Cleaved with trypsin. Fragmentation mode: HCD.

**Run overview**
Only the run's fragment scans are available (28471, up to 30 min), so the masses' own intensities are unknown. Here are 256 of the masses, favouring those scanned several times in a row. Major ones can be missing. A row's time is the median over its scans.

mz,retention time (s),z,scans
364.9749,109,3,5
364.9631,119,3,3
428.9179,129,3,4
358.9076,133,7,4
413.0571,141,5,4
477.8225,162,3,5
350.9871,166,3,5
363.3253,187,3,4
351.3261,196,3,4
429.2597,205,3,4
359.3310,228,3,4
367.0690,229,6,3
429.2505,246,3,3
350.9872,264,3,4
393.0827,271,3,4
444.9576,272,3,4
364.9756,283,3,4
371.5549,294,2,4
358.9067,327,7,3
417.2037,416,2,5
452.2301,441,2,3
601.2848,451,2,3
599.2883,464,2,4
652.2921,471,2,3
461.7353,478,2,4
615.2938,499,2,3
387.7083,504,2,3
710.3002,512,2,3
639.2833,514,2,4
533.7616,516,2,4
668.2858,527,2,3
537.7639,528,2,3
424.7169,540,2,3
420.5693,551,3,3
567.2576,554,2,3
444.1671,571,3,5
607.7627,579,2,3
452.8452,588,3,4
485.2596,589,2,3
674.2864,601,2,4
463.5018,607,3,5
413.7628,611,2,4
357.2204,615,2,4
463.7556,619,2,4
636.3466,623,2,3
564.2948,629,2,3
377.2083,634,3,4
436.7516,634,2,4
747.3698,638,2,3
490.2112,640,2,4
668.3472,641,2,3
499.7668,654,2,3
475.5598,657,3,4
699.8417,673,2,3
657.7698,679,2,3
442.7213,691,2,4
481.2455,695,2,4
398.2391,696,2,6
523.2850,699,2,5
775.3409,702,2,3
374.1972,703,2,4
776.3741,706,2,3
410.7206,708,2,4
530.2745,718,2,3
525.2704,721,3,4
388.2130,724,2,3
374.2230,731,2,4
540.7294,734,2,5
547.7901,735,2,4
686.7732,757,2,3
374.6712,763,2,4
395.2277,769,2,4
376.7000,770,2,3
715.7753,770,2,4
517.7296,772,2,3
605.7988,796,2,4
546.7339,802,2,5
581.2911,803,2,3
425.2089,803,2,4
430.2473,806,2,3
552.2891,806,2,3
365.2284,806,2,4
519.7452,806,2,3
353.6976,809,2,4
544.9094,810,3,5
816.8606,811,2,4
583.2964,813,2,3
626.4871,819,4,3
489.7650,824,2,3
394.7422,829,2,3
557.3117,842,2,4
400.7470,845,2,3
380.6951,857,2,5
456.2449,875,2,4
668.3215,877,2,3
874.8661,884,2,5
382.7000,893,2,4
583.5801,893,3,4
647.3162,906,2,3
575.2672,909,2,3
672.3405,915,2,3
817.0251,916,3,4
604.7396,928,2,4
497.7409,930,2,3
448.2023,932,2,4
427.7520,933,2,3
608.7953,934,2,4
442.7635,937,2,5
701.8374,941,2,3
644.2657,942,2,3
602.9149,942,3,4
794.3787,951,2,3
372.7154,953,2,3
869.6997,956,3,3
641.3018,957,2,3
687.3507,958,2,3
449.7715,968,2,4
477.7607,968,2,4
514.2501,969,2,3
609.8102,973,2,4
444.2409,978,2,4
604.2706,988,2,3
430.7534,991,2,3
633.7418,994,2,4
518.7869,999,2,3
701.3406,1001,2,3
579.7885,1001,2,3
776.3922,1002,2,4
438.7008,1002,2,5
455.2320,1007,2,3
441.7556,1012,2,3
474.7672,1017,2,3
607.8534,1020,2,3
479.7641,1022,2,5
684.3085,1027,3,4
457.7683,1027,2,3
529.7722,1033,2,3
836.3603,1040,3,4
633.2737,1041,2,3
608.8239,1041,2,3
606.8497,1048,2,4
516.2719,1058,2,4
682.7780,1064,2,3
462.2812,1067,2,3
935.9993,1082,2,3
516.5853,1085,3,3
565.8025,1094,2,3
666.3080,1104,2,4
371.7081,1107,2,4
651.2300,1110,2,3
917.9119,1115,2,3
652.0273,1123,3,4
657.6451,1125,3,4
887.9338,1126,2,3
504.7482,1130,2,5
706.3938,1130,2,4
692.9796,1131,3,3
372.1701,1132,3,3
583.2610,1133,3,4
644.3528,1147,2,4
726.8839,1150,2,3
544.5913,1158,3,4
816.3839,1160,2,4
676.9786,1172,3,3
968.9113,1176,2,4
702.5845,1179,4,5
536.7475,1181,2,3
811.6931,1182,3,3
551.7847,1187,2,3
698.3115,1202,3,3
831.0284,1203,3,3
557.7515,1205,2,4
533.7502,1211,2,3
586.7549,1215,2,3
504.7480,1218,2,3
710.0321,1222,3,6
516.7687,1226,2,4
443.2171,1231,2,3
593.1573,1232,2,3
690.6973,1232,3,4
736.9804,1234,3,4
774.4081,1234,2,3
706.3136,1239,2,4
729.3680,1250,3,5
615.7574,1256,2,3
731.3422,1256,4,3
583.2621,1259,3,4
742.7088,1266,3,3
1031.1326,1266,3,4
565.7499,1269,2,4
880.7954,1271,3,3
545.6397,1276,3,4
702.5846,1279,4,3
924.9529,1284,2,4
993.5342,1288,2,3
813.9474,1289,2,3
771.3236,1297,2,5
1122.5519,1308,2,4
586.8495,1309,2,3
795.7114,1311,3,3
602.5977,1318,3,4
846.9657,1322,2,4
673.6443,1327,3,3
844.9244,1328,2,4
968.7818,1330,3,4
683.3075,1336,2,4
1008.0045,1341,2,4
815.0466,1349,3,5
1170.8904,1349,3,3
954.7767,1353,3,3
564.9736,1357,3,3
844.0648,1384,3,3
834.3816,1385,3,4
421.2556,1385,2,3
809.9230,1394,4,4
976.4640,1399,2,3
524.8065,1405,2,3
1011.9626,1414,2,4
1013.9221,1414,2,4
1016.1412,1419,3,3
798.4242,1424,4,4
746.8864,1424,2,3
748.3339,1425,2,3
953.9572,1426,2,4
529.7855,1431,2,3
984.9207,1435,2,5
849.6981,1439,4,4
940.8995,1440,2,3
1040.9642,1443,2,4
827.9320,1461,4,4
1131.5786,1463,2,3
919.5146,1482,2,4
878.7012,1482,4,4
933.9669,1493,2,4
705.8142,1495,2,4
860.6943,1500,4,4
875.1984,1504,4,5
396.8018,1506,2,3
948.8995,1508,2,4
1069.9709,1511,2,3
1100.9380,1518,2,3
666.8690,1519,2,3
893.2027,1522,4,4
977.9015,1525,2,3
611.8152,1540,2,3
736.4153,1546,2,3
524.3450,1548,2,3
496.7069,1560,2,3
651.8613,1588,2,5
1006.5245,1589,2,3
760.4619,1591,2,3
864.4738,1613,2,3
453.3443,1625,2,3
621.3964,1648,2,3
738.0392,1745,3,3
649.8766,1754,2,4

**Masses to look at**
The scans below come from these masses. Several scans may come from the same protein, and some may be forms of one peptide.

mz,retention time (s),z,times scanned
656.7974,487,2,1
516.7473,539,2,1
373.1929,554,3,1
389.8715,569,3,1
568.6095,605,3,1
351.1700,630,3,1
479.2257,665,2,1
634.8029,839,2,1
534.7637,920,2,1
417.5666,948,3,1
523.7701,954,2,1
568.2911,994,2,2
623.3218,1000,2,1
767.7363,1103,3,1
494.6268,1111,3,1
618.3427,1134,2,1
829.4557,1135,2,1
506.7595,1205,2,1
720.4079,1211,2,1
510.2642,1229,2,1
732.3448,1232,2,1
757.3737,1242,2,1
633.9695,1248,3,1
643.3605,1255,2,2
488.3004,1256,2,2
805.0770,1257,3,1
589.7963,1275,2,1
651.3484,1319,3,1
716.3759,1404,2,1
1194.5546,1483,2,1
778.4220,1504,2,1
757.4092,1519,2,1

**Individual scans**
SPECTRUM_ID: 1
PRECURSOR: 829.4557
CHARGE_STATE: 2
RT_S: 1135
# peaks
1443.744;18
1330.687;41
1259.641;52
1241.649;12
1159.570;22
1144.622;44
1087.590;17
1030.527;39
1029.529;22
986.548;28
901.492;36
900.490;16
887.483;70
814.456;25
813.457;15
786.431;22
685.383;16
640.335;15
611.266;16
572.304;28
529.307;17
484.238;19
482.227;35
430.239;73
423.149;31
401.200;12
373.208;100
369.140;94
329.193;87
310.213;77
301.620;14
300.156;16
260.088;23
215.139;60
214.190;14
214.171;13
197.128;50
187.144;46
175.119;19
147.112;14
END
Ions assigned:
147.112,y1
373.208,y3
572.304,y5
685.383,y6
786.431,y7
887.483,y8
986.548,y9
1087.590,y10
1144.622,y11
1259.641,y12
1330.687,y13
1443.744,y14
215.139,b2
484.238,y4-NH3
1241.649,y12-H2O
197.128,b2-H2O
310.213,b3-H2O
187.144,a2
300.156,internal LAD
401.200,internal TLAD
Best hit: ITLADGTVTTLAQPEK
Estimated probability: 99%

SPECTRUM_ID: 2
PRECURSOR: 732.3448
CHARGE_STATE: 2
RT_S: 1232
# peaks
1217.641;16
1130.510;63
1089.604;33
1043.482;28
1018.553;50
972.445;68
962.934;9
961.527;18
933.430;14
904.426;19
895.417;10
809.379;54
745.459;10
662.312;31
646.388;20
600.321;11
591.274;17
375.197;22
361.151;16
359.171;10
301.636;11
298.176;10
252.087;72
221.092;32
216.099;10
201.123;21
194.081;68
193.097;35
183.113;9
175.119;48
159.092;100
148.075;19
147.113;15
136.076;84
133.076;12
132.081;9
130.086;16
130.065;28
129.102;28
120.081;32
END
Ions assigned:
175.119,y1
375.197,y3
591.274,y5
662.312,y6
809.379,y7
972.445,y8
1043.482,y9
1130.510,y10
221.092,b2
193.097,a2
183.113,internal IS-H2O
201.123,internal IS
120.081,imm(F)
136.076,imm(Y)
Best hit: GYISAYFATDAER
Estimated probability: 99%

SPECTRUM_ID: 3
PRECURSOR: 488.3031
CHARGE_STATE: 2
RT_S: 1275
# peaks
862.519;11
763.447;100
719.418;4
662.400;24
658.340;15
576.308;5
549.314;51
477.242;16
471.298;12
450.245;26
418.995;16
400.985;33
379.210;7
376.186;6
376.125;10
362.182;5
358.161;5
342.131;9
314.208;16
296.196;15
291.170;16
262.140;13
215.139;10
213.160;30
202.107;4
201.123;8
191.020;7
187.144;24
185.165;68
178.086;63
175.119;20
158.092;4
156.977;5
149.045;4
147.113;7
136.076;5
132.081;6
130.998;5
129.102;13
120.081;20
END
Ions assigned:
175.119,y1
379.210,y3
450.245,y4
549.314,y5
662.400,y6
763.447,y7
862.519,y8
213.160,b2
314.208,b3
158.092,y1-NH3
362.182,y3-NH3
296.196,b3-H2O
185.165,a2
187.144,internal TI-CO
201.123,internal VT
215.139,internal TI
120.081,imm(F)
Best hit: IVTIVAFGR
Estimated probability: 99%

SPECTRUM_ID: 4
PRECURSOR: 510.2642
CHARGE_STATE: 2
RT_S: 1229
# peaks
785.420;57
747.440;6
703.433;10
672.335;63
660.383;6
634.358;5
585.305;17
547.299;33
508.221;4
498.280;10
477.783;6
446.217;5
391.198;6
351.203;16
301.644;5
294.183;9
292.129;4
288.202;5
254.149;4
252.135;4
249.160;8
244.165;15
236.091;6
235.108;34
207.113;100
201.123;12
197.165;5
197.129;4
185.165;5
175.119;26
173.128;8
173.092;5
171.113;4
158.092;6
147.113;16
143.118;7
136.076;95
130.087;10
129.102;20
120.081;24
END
Ions assigned:
147.113,y1
294.183,y2
351.203,y3
585.305,y5
672.335,y6
785.420,y7
235.108,b2
129.102,y1-H2O
130.087,y1-NH3
207.113,a2
173.128,internal IS-CO
201.123,internal IS
292.129,internal SFG
120.081,imm(F)
136.076,imm(Y)
Best hit: AYISSFGFK
Estimated probability: 99%

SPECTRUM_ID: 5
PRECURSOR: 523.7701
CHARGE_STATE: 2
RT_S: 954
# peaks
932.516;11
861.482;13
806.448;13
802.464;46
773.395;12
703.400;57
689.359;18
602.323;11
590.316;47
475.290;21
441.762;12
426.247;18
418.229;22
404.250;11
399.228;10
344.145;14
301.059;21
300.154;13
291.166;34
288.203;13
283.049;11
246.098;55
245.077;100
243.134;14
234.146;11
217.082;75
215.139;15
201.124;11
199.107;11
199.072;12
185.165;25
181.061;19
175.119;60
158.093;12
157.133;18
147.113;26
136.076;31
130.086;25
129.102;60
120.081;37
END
Ions assigned:
147.113,y1
234.146,y2
291.166,y3
404.250,y4
475.290,y5
590.316,y6
703.400,y7
802.464,y8
245.077,b2
344.145,b3
129.102,y1-H2O
130.086,y1-NH3
217.082,a2
300.154,internal IDA
Best hit: DEVIDAIGSK
Estimated probability: 99%

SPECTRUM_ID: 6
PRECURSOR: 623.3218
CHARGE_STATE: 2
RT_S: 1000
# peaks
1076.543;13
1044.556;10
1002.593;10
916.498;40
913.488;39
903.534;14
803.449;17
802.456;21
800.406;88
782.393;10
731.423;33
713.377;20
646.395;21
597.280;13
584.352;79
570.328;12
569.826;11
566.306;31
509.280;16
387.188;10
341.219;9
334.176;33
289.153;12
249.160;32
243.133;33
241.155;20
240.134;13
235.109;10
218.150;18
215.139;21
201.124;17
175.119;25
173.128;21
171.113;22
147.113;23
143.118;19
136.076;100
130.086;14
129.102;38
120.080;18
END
Ions assigned:
175.119,y1
584.352,y5
731.423,y6
802.456,y7
916.498,y8
1044.556,y9
566.306,y10^2+
120.080,imm(F)
Best hit: NSQNAFPQLAR
Estimated probability: 99%

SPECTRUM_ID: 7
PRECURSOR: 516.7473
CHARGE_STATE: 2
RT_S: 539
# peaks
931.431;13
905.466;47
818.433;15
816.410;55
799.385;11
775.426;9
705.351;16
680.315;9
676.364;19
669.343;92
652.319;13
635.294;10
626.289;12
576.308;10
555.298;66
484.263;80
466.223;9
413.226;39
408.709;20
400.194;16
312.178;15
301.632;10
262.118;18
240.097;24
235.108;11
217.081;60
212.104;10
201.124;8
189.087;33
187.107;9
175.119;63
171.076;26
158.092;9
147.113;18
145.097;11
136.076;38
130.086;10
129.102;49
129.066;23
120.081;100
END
Ions assigned:
175.119,y1
312.178,y2
413.226,y3
484.263,y4
555.298,y5
669.343,y6
816.410,y7
408.709,y7^2+
931.431,y8
466.223,y8^2+
217.081,b2
158.092,y1-NH3
652.319,y6-NH3
799.385,y7-NH3
400.194,y7-NH3^2+
189.087,a2
262.118,internal FN
120.081,imm(F)
Best hit: TDFNAATHR
Estimated probability: 99%

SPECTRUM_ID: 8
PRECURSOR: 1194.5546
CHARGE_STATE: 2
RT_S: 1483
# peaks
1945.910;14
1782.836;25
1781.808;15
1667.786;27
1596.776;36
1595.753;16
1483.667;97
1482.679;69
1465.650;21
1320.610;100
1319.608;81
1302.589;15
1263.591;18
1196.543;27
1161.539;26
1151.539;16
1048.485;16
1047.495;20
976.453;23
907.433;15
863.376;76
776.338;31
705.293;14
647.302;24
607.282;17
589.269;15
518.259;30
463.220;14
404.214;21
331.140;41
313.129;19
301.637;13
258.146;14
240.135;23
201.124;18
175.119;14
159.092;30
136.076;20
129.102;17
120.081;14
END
Ions assigned:
404.214,y4
518.259,y5
647.302,y6
776.338,y7
863.376,y8
976.453,y9
1047.495,y10
1161.539,y11
1319.608,y13
1482.679,y14
1595.753,y15
1781.808,y17
331.140,b3
607.282,b5
129.102,y1-H2O
258.146,y2-H2O
1302.589,y13-NH3
1465.650,y14-NH3
313.129,b3-H2O
589.269,b5-H2O
201.124,internal SL
463.220,internal LYDA
136.076,imm(Y)
159.092,imm(W)
1320.610,y13 iso1
Best hit: WGSLYDALYGTNAISEENGAEK
Estimated probability: 99%

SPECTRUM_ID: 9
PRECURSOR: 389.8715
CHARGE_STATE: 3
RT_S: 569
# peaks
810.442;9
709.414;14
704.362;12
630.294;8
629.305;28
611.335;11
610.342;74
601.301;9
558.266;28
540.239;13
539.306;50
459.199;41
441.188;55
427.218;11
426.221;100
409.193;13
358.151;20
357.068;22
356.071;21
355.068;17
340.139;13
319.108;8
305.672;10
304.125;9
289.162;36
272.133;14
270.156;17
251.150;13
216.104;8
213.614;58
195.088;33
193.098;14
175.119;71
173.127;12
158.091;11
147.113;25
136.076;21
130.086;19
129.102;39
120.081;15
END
Ions assigned:
175.119,y1
289.162,y2
426.221,y3
213.614,y3^2+
539.306,y4
270.156,y4^2+
610.342,y5
305.672,y5^2+
709.414,y6
195.088,b2
358.151,b3
459.199,b4
558.266,b5
629.305,b6
158.091,y1-NH3
272.133,y2-NH3
409.193,y3-NH3
340.139,b3-H2O
441.188,b4-H2O
251.150,internal LH
136.076,imm(Y)
Best hit: HGYTVALHNR
Estimated probability: 99%

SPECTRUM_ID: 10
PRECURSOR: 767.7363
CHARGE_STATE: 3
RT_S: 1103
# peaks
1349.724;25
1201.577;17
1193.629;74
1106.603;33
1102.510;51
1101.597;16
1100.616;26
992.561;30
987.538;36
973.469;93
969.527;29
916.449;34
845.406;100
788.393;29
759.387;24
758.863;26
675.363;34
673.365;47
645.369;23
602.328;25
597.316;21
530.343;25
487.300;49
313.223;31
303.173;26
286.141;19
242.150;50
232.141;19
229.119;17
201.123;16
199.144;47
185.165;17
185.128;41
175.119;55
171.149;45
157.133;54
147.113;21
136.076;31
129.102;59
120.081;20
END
Ions assigned:
175.119,y1
232.141,y2
303.173,y3
487.300,y5
602.328,y6
673.365,y7
788.393,y8
845.406,y9
916.449,y10
973.469,y11
1102.510,y12
1201.577,y13
199.144,b2
987.538,b9
1100.616,b10
969.527,b9-H2O
171.149,a2
157.133,internal AI-CO
185.128,internal AI
201.123,internal VE-CO
229.119,internal VE
242.150,internal IAG
286.141,internal VEG
Best hit: VVITKDETTIVEGAGDADAIAGR
Estimated probability: 99%

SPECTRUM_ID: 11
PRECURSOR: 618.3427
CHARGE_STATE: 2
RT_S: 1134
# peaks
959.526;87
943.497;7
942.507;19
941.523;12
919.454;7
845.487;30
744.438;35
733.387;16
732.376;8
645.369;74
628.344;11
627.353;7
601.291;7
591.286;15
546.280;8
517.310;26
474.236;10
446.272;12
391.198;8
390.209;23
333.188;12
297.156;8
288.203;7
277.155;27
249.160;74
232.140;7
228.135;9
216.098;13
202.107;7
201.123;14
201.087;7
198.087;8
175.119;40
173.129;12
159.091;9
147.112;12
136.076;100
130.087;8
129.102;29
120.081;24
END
Ions assigned:
175.119,y1
232.140,y2
333.188,y3
446.272,y4
517.310,y5
645.369,y6
744.438,y7
845.487,y8
959.526,y9
277.155,b2
391.198,b3
627.353,y6-H2O
628.344,y6-NH3
941.523,y9-H2O
942.507,y9-NH3
474.236,b4-H2O
249.160,a2
173.129,internal TV-CO
198.087,internal NT-H2O
201.123,internal TV
216.098,internal NT
228.135,internal LN
136.076,imm(Y)
Best hit: YLNTVQALTGR
Estimated probability: 99%

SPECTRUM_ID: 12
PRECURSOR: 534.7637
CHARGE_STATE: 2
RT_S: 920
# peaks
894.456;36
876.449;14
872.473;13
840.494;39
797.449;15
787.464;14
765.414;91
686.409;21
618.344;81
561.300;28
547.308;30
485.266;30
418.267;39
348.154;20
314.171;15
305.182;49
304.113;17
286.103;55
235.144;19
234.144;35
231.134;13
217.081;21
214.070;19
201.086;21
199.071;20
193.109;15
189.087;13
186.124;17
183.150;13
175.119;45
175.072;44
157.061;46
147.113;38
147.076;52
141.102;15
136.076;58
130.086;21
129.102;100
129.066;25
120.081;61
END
Ions assigned:
147.113,y1
234.144,y2
305.182,y3
418.267,y4
547.308,y5
618.344,y6
765.414,y7
894.456,y8
175.072,b2
304.113,b3
129.102,y1-H2O
130.086,y1-NH3
876.449,y8-H2O
157.061,b2-H2O
286.103,b3-H2O
147.076,a2
189.087,internal SE-CO
199.071,internal SE-H2O
201.086,internal AE
217.081,internal SE
314.171,internal AEI
348.154,internal EFA
120.081,imm(F)
Best hit: SSEFAEIASK
Estimated probability: 99%

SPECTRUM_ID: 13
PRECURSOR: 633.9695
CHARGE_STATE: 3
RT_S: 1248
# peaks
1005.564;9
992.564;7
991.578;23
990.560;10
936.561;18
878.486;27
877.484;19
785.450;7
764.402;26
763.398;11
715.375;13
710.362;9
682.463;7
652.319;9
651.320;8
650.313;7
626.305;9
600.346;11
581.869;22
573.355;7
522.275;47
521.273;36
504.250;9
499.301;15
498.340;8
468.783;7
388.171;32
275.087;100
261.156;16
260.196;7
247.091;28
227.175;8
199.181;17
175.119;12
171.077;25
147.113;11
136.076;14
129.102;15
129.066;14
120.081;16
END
Ions assigned:
175.119,y1
499.301,y5
600.346,y6
715.375,y7
626.305,b6
120.081,imm(F)
Best hit: GHVFNALGDC[+58.0055]LDTPGLGR
Estimated probability: 90%

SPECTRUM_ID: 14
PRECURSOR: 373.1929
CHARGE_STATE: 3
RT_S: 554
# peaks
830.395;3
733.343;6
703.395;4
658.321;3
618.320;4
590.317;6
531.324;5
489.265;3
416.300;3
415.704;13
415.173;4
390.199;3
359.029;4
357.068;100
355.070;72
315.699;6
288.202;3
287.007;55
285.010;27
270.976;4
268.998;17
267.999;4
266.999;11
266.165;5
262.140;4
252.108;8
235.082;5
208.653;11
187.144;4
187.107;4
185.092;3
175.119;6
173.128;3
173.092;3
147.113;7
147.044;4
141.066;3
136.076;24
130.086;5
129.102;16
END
Ions assigned:
147.113,y1
262.140,y2
390.199,y3
489.265,y4
590.317,y5
703.395,y6
415.173,b3
129.102,y1-H2O
130.086,y1-NH3
136.076,imm(Y)
Best hit: YNHITVQDK
Estimated probability: 90%

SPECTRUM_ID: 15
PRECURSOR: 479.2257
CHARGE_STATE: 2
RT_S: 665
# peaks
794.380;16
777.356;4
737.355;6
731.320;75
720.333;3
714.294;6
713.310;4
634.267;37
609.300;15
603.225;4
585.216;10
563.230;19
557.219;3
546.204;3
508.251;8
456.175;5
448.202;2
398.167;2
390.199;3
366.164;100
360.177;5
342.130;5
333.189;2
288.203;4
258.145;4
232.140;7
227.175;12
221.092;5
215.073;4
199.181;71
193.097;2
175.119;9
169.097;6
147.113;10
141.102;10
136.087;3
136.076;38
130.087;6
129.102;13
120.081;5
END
Ions assigned:
175.119,y1
232.140,y2
508.251,y4
609.300,y5
737.355,y6
794.380,y7
221.092,b2
720.333,y6-NH3
360.177,y6-H2O^2+
777.356,y7-NH3
193.097,a2
120.081,imm(F)
136.076,imm(Y)
Best hit: YGQTFEGR
Estimated probability: 99%

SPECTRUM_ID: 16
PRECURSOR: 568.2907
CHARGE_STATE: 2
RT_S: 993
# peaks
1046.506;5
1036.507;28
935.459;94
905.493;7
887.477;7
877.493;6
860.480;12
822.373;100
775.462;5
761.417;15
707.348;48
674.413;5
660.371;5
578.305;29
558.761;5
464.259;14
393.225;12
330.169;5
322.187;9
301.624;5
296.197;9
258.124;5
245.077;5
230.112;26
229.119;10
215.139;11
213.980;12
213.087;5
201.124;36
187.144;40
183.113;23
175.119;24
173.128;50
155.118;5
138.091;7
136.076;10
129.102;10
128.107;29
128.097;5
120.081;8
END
Ions assigned:
175.119,y1
322.187,y2
393.225,y3
464.259,y4
578.305,y5
707.348,y6
822.373,y7
935.459,y8
1036.507,y9
201.124,b2
183.113,b2-H2O
296.197,b3-H2O
173.128,a2
187.144,internal TL-CO
215.139,internal TL
229.119,internal LD
245.077,internal DE
330.169,internal TLD
120.081,imm(F)
Best hit: VTLDENAAFR
Estimated probability: 99%

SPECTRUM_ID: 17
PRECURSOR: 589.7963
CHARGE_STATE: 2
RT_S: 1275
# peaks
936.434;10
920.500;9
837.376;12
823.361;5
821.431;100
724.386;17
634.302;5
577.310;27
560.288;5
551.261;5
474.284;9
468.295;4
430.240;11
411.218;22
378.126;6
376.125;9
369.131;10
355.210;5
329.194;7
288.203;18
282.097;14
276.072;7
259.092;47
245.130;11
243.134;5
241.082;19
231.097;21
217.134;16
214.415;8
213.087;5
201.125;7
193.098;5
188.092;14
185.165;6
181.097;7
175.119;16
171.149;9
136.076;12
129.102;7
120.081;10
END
Ions assigned:
175.119,y1
329.194,y3
430.240,y4
577.310,y5
821.431,y7
411.218,y7^2+
920.500,y8
259.092,b2
560.288,y5-NH3
241.082,b2-H2O
231.097,a2
217.134,internal PF-CO
245.130,internal PF
120.081,imm(F)
Best hit: EEVPFFTGPR
Estimated probability: 99%

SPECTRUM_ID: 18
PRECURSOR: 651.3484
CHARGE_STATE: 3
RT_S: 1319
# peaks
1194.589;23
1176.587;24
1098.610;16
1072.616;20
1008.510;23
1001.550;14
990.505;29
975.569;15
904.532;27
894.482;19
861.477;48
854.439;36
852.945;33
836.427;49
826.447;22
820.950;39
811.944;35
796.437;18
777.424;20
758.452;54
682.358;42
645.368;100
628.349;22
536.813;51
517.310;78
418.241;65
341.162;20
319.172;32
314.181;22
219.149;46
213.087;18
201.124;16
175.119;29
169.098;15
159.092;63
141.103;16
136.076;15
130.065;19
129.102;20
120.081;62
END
Ions assigned:
175.119,y1
319.172,y3
418.241,y4
517.310,y5
645.368,y6
758.452,y7
1001.550,y9
1098.610,y10
811.944,y15^2+
861.477,y16^2+
854.439,b8
1008.510,b10
1194.589,b11
628.349,y6-NH3
314.181,y6-H2O^2+
213.087,b2-H2O
836.427,b8-H2O
990.505,b10-H2O
1176.587,b11-H2O
826.447,a8
201.124,internal TV
341.162,internal PGW
159.092,imm(W)
Best hit: ETVGDRPVPGWLQVVGSR
Estimated probability: 99%

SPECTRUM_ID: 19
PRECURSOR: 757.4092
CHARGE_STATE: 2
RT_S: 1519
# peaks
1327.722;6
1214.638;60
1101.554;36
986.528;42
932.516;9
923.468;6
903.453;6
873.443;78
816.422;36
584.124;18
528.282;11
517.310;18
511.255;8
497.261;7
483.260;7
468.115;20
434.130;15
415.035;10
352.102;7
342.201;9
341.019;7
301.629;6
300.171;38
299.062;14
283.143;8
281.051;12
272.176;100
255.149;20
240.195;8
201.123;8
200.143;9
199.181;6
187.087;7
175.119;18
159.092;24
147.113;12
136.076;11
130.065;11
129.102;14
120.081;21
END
Ions assigned:
175.119,y1
517.310,y4
816.422,y7
873.443,y8
986.528,y9
1101.554,y10
1214.638,y11
1327.722,y12
300.171,b2
528.282,b4
272.176,a2
342.201,internal ILD
159.092,imm(W)
Best hit: WILDLGPSDQLTR
Estimated probability: 90%

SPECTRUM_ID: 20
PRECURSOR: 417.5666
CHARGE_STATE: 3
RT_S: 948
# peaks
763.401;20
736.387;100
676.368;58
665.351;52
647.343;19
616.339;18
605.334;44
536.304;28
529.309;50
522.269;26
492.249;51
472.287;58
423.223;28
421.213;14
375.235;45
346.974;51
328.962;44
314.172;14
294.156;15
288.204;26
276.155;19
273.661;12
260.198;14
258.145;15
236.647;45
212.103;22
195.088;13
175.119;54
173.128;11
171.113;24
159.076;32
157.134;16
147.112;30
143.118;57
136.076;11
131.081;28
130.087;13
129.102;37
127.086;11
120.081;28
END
Ions assigned:
175.119,y1
288.204,y2
375.235,y3
472.287,y4
236.647,y4^2+
529.309,y5
616.339,y6
294.156,b3
522.269,b5
129.102,a2
258.145,internal LSG
Best hit: VGHLDLSGPSIR
Estimated probability: 99%

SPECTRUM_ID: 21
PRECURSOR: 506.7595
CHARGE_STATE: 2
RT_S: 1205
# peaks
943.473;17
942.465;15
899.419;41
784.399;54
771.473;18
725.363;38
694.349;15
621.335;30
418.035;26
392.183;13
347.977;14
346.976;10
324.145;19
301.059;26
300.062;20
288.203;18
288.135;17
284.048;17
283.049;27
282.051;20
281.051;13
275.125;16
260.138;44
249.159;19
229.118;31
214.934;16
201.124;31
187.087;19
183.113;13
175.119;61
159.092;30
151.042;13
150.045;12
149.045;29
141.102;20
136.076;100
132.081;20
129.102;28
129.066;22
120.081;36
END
Ions assigned:
175.119,y1
621.335,y5
784.399,y6
899.419,y7
229.118,b2
392.183,b3
201.124,a2
120.081,imm(F)
136.076,imm(Y)
Best hit: IDYIFADR
Estimated probability: 95%

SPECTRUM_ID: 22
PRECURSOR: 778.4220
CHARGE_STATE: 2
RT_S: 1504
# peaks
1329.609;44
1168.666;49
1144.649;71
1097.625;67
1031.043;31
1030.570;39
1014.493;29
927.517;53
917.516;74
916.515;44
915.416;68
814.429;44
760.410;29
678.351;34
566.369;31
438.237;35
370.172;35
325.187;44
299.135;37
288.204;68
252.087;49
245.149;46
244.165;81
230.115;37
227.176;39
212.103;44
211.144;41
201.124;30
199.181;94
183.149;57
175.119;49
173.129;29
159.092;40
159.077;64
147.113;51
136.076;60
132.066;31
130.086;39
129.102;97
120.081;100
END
Ions assigned:
147.113,y1
244.165,y2
814.429,y7
927.517,y8
1097.625,y10
1168.666,y11
159.077,b2
230.115,b3
129.102,y1-H2O
130.086,y1-NH3
212.103,b3-H2O
299.135,b4-H2O
370.172,b5-H2O
Best hit: SAASAAGLINLLDDPK
Estimated probability: 99%

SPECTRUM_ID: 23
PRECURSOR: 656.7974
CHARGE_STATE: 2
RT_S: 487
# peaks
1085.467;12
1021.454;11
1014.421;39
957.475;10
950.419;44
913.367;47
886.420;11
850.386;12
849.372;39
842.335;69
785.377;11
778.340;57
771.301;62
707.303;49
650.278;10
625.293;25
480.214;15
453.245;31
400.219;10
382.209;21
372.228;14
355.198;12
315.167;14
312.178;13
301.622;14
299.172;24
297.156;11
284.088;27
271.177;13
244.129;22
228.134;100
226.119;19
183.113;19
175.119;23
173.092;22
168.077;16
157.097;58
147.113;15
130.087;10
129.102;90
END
Ions assigned:
147.113,y1
480.214,y4
771.301,y7
842.335,y8
913.367,y9
1014.421,y10
1085.467,y11
157.097,b2
228.134,b3
299.172,b4
400.219,b5
130.087,y1-NH3
315.167,y3-H2O
650.278,y6-CH4SO
707.303,y7-CH4SO
778.340,y8-CH4SO
849.372,y9-CH4SO
950.419,y10-CH4SO
382.209,b5-H2O
453.245,b6-H2O
129.102,a2
271.177,a4
173.092,internal AT
226.119,internal AAT-H2O
244.129,internal AAT
Best hit: GVAATAAGSM[Oxidation]M[Oxidation]EGK
Estimated probability: 99%

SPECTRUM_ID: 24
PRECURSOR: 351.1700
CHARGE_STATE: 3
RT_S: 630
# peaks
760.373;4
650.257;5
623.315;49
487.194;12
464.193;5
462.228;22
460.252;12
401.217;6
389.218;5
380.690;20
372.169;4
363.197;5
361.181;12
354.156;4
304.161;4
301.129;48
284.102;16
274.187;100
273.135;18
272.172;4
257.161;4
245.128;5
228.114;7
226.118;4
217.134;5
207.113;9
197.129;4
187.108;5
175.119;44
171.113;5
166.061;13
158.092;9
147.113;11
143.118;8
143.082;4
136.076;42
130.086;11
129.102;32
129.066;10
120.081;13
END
Ions assigned:
175.119,y1
274.187,y2
389.218,y3
460.252,y4
623.315,y5
760.373,y6
380.690,y6^2+
129.066,b2
158.092,y1-NH3
257.161,y2-NH3
273.135,internal YH-CO
301.129,internal YH
372.169,internal AYH
464.193,internal YHY
487.194,internal HYAD
136.076,imm(Y)
Best hit: GAYHYADVR
Estimated probability: 99%

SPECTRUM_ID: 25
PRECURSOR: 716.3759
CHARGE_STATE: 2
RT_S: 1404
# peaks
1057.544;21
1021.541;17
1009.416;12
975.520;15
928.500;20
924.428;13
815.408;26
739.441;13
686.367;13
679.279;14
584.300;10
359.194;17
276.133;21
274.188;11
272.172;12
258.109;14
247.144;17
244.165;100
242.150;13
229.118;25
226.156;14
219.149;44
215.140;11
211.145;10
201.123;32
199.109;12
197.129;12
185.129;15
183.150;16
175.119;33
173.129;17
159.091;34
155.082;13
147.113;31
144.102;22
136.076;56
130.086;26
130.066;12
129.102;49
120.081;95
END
Ions assigned:
147.113,y1
244.165,y2
359.194,y3
686.367,y6
815.408,y7
928.500,y8
1057.544,y9
247.144,b2
129.102,y1-H2O
130.086,y1-NH3
226.156,y2-H2O
584.300,y10-H2O^2+
219.149,a2
201.123,internal DI-CO
229.118,internal DI
258.109,internal QE
276.133,internal FQ
120.081,imm(F)
Best hit: VFQEIEDIVDPK
Estimated probability: 99%

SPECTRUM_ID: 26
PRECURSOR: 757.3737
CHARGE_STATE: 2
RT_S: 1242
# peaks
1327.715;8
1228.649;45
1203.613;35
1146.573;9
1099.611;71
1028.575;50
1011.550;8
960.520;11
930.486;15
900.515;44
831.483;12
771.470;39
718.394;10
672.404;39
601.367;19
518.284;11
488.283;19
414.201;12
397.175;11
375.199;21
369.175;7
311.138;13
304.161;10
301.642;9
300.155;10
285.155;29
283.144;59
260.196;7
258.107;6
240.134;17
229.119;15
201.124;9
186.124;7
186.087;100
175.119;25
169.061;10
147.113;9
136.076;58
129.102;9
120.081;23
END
Ions assigned:
147.113,y1
260.196,y2
518.284,y4
718.394,y6
831.483,y7
960.520,y8
1146.573,y10
1203.613,y11
311.138,b2
129.102,y1-H2O
283.144,a2
120.081,imm(F)
136.076,imm(Y)
Best hit: YFGGEELTVEEIK
Estimated probability: 99%
Probably mixed in: ANVEAQEVALLAER (2+, m/z 756.91): y1 175.119, b2 186.087, b3 285.155, y2 304.161, y3 375.199, y4 488.283, y5 601.367, y6 672.404, y7 771.470, y8 900.515, y9 1028.575, y10 1099.611, y11 1228.649, y12 1327.715

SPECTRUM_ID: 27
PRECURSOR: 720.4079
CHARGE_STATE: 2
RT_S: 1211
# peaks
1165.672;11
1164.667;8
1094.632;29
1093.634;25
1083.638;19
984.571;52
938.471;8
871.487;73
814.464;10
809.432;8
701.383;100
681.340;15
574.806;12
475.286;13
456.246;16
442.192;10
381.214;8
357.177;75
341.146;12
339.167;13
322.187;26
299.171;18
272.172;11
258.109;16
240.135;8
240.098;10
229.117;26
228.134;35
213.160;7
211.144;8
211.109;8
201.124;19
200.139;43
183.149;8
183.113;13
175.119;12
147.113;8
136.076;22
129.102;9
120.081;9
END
Ions assigned:
147.113,y1
475.286,y4
701.383,y6
814.464,y7
871.487,y8
984.571,y9
1083.638,y10
229.117,b2
357.177,b3
456.246,b4
129.102,y1-H2O
211.109,b2-H2O
339.167,b3-H2O
201.124,a2
183.149,internal LP-CO
200.139,internal QV-CO
211.144,internal LP
213.160,internal VL
228.134,internal QV
240.098,internal EQ-H2O
258.109,internal EQ
341.146,internal PEN
442.192,internal PENT
Best hit: VEQVLGLPENTLK
Estimated probability: 99%

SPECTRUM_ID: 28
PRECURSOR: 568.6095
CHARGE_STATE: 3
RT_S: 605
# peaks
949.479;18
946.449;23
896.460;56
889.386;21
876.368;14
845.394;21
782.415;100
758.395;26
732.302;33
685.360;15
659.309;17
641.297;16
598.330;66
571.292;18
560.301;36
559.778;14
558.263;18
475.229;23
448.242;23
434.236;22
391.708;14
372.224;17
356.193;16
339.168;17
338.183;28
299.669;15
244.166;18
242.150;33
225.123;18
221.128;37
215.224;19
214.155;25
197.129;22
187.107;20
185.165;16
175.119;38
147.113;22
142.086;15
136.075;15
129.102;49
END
Ions assigned:
175.119,y1
434.236,y4
571.292,y5
732.302,y6
845.394,y7
946.449,y8
558.263,b5
659.309,b6
641.297,b6-H2O
Best hit: RSENATVTLC[+58.0055]HTGTR
Estimated probability: 90%

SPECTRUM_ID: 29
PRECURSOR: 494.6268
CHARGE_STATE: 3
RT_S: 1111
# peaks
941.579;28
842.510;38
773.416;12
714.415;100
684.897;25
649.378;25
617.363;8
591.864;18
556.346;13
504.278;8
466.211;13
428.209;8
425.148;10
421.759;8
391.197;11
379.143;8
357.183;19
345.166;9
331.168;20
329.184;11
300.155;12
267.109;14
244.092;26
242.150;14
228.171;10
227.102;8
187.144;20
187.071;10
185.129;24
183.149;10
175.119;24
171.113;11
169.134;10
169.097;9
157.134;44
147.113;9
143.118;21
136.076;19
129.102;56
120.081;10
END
Ions assigned:
175.119,y1
391.197,y3
504.278,y4
617.363,y5
714.415,y6
842.510,y7
421.759,y7^2+
941.579,y8
556.346,y10^2+
591.864,y11^2+
649.378,y12^2+
684.897,y13^2+
185.129,b2
300.155,b3
157.134,a2
143.118,internal GL-CO
171.113,internal GL
187.071,internal AD
228.171,internal VK
242.150,internal AGL
244.092,internal DAG
Best hit: LADAGLVKPLISER
Estimated probability: 99%

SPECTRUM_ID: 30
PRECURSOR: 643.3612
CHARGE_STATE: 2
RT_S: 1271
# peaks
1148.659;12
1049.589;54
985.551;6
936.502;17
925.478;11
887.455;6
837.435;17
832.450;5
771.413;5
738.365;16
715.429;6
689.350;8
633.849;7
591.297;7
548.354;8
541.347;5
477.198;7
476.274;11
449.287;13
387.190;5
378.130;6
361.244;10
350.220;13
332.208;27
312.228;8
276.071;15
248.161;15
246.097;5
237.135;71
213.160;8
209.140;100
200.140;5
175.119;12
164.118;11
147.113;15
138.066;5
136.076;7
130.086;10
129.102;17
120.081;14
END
Ions assigned:
147.113,y1
248.161,y2
361.244,y3
476.274,y4
591.297,y5
738.365,y6
837.435,y7
936.502,y8
1049.589,y9
1148.659,y10
237.135,b2
350.220,b3
449.287,b4
548.354,b5
925.478,b8
129.102,y1-H2O
130.086,y1-NH3
332.208,b3-H2O
209.140,a2
213.160,internal VL
312.228,internal VLV
378.130,internal FDD
477.198,internal VFDD
120.081,imm(F)
Best hit: HVLVVFDDLTK
Estimated probability: 99%

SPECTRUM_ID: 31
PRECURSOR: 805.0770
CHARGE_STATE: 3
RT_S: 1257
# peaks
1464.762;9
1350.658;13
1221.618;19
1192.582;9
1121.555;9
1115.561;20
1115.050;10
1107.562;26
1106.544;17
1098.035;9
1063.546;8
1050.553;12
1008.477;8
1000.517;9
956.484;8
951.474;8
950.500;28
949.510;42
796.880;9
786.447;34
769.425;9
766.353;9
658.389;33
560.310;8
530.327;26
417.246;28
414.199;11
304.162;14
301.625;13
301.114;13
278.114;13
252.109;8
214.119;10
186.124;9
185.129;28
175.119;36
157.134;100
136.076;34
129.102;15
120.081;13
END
Ions assigned:
175.119,y1
304.162,y2
417.246,y3
530.327,y4
658.389,y5
786.447,y6
949.510,y7
1050.553,y8
1221.618,y10
1350.658,y11
1000.517,y17^2+
1115.050,y19^2+
185.129,b2
414.199,b4
1063.546,b10
1192.582,b11
769.425,y6-NH3
956.484,y16-NH3^2+
1106.544,y19-NH3^2+
157.134,a2
252.109,internal NH
301.114,internal NDA
136.076,imm(Y)
1115.561,y19^2+ iso1
Best hit: AINDAINHTIENGTYQQILER
Estimated probability: 99%

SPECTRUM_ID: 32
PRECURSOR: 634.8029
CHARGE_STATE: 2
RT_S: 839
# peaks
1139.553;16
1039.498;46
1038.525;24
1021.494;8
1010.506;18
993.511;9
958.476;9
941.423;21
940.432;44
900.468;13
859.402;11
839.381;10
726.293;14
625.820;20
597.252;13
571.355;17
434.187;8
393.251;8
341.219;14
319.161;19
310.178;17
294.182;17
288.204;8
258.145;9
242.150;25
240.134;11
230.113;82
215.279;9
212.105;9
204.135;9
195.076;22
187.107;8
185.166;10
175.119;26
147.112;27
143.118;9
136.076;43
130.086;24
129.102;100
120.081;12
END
Ions assigned:
147.112,y1
319.161,y3
434.187,y4
597.252,y5
726.293,y6
839.381,y7
940.432,y8
1039.498,y9
230.113,b2
129.102,y1-H2O
130.086,y1-NH3
1021.494,y9-H2O
212.105,b2-H2O
136.076,imm(Y)
Best hit: TQVTIEYDGDK
Estimated probability: 99%

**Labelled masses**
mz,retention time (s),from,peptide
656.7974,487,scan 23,GVAATAAGSM[Oxidation]M[Oxidation]EGK
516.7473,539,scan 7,TDFNAATHR
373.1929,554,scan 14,YNHITVQDK
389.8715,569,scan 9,HGYTVALHNR
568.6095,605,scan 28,RSENATVTLC[+58.0055]HTGTR
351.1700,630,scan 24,GAYHYADVR
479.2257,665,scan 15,YGQTFEGR
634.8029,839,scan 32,TQVTIEYDGDK
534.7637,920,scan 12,SSEFAEIASK
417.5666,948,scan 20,VGHLDLSGPSIR
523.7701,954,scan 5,DEVIDAIGSK
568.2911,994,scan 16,VTLDENAAFR
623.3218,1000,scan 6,NSQNAFPQLAR
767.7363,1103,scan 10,VVITKDETTIVEGAGDADAIAGR
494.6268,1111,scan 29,LADAGLVKPLISER
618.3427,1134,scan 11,YLNTVQALTGR
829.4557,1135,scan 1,ITLADGTVTTLAQPEK
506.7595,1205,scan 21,IDYIFADR
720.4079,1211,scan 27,VEQVLGLPENTLK
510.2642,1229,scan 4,AYISSFGFK
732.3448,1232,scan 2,GYISAYFATDAER
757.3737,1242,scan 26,YFGGEELTVEEIK
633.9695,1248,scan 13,GHVFNALGDC[+58.0055]LDTPGLGR
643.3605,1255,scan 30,HVLVVFDDLTK
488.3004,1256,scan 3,IVTIVAFGR
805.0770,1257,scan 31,AINDAINHTIENGTYQQILER
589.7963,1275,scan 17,EEVPFFTGPR
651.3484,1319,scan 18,ETVGDRPVPGWLQVVGSR
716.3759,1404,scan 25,VFQEIEDIVDPK
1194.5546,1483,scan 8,WGSLYDALYGTNAISEENGAEK
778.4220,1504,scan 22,SAASAAGLINLLDDPK
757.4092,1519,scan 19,WILDLGPSDQLTR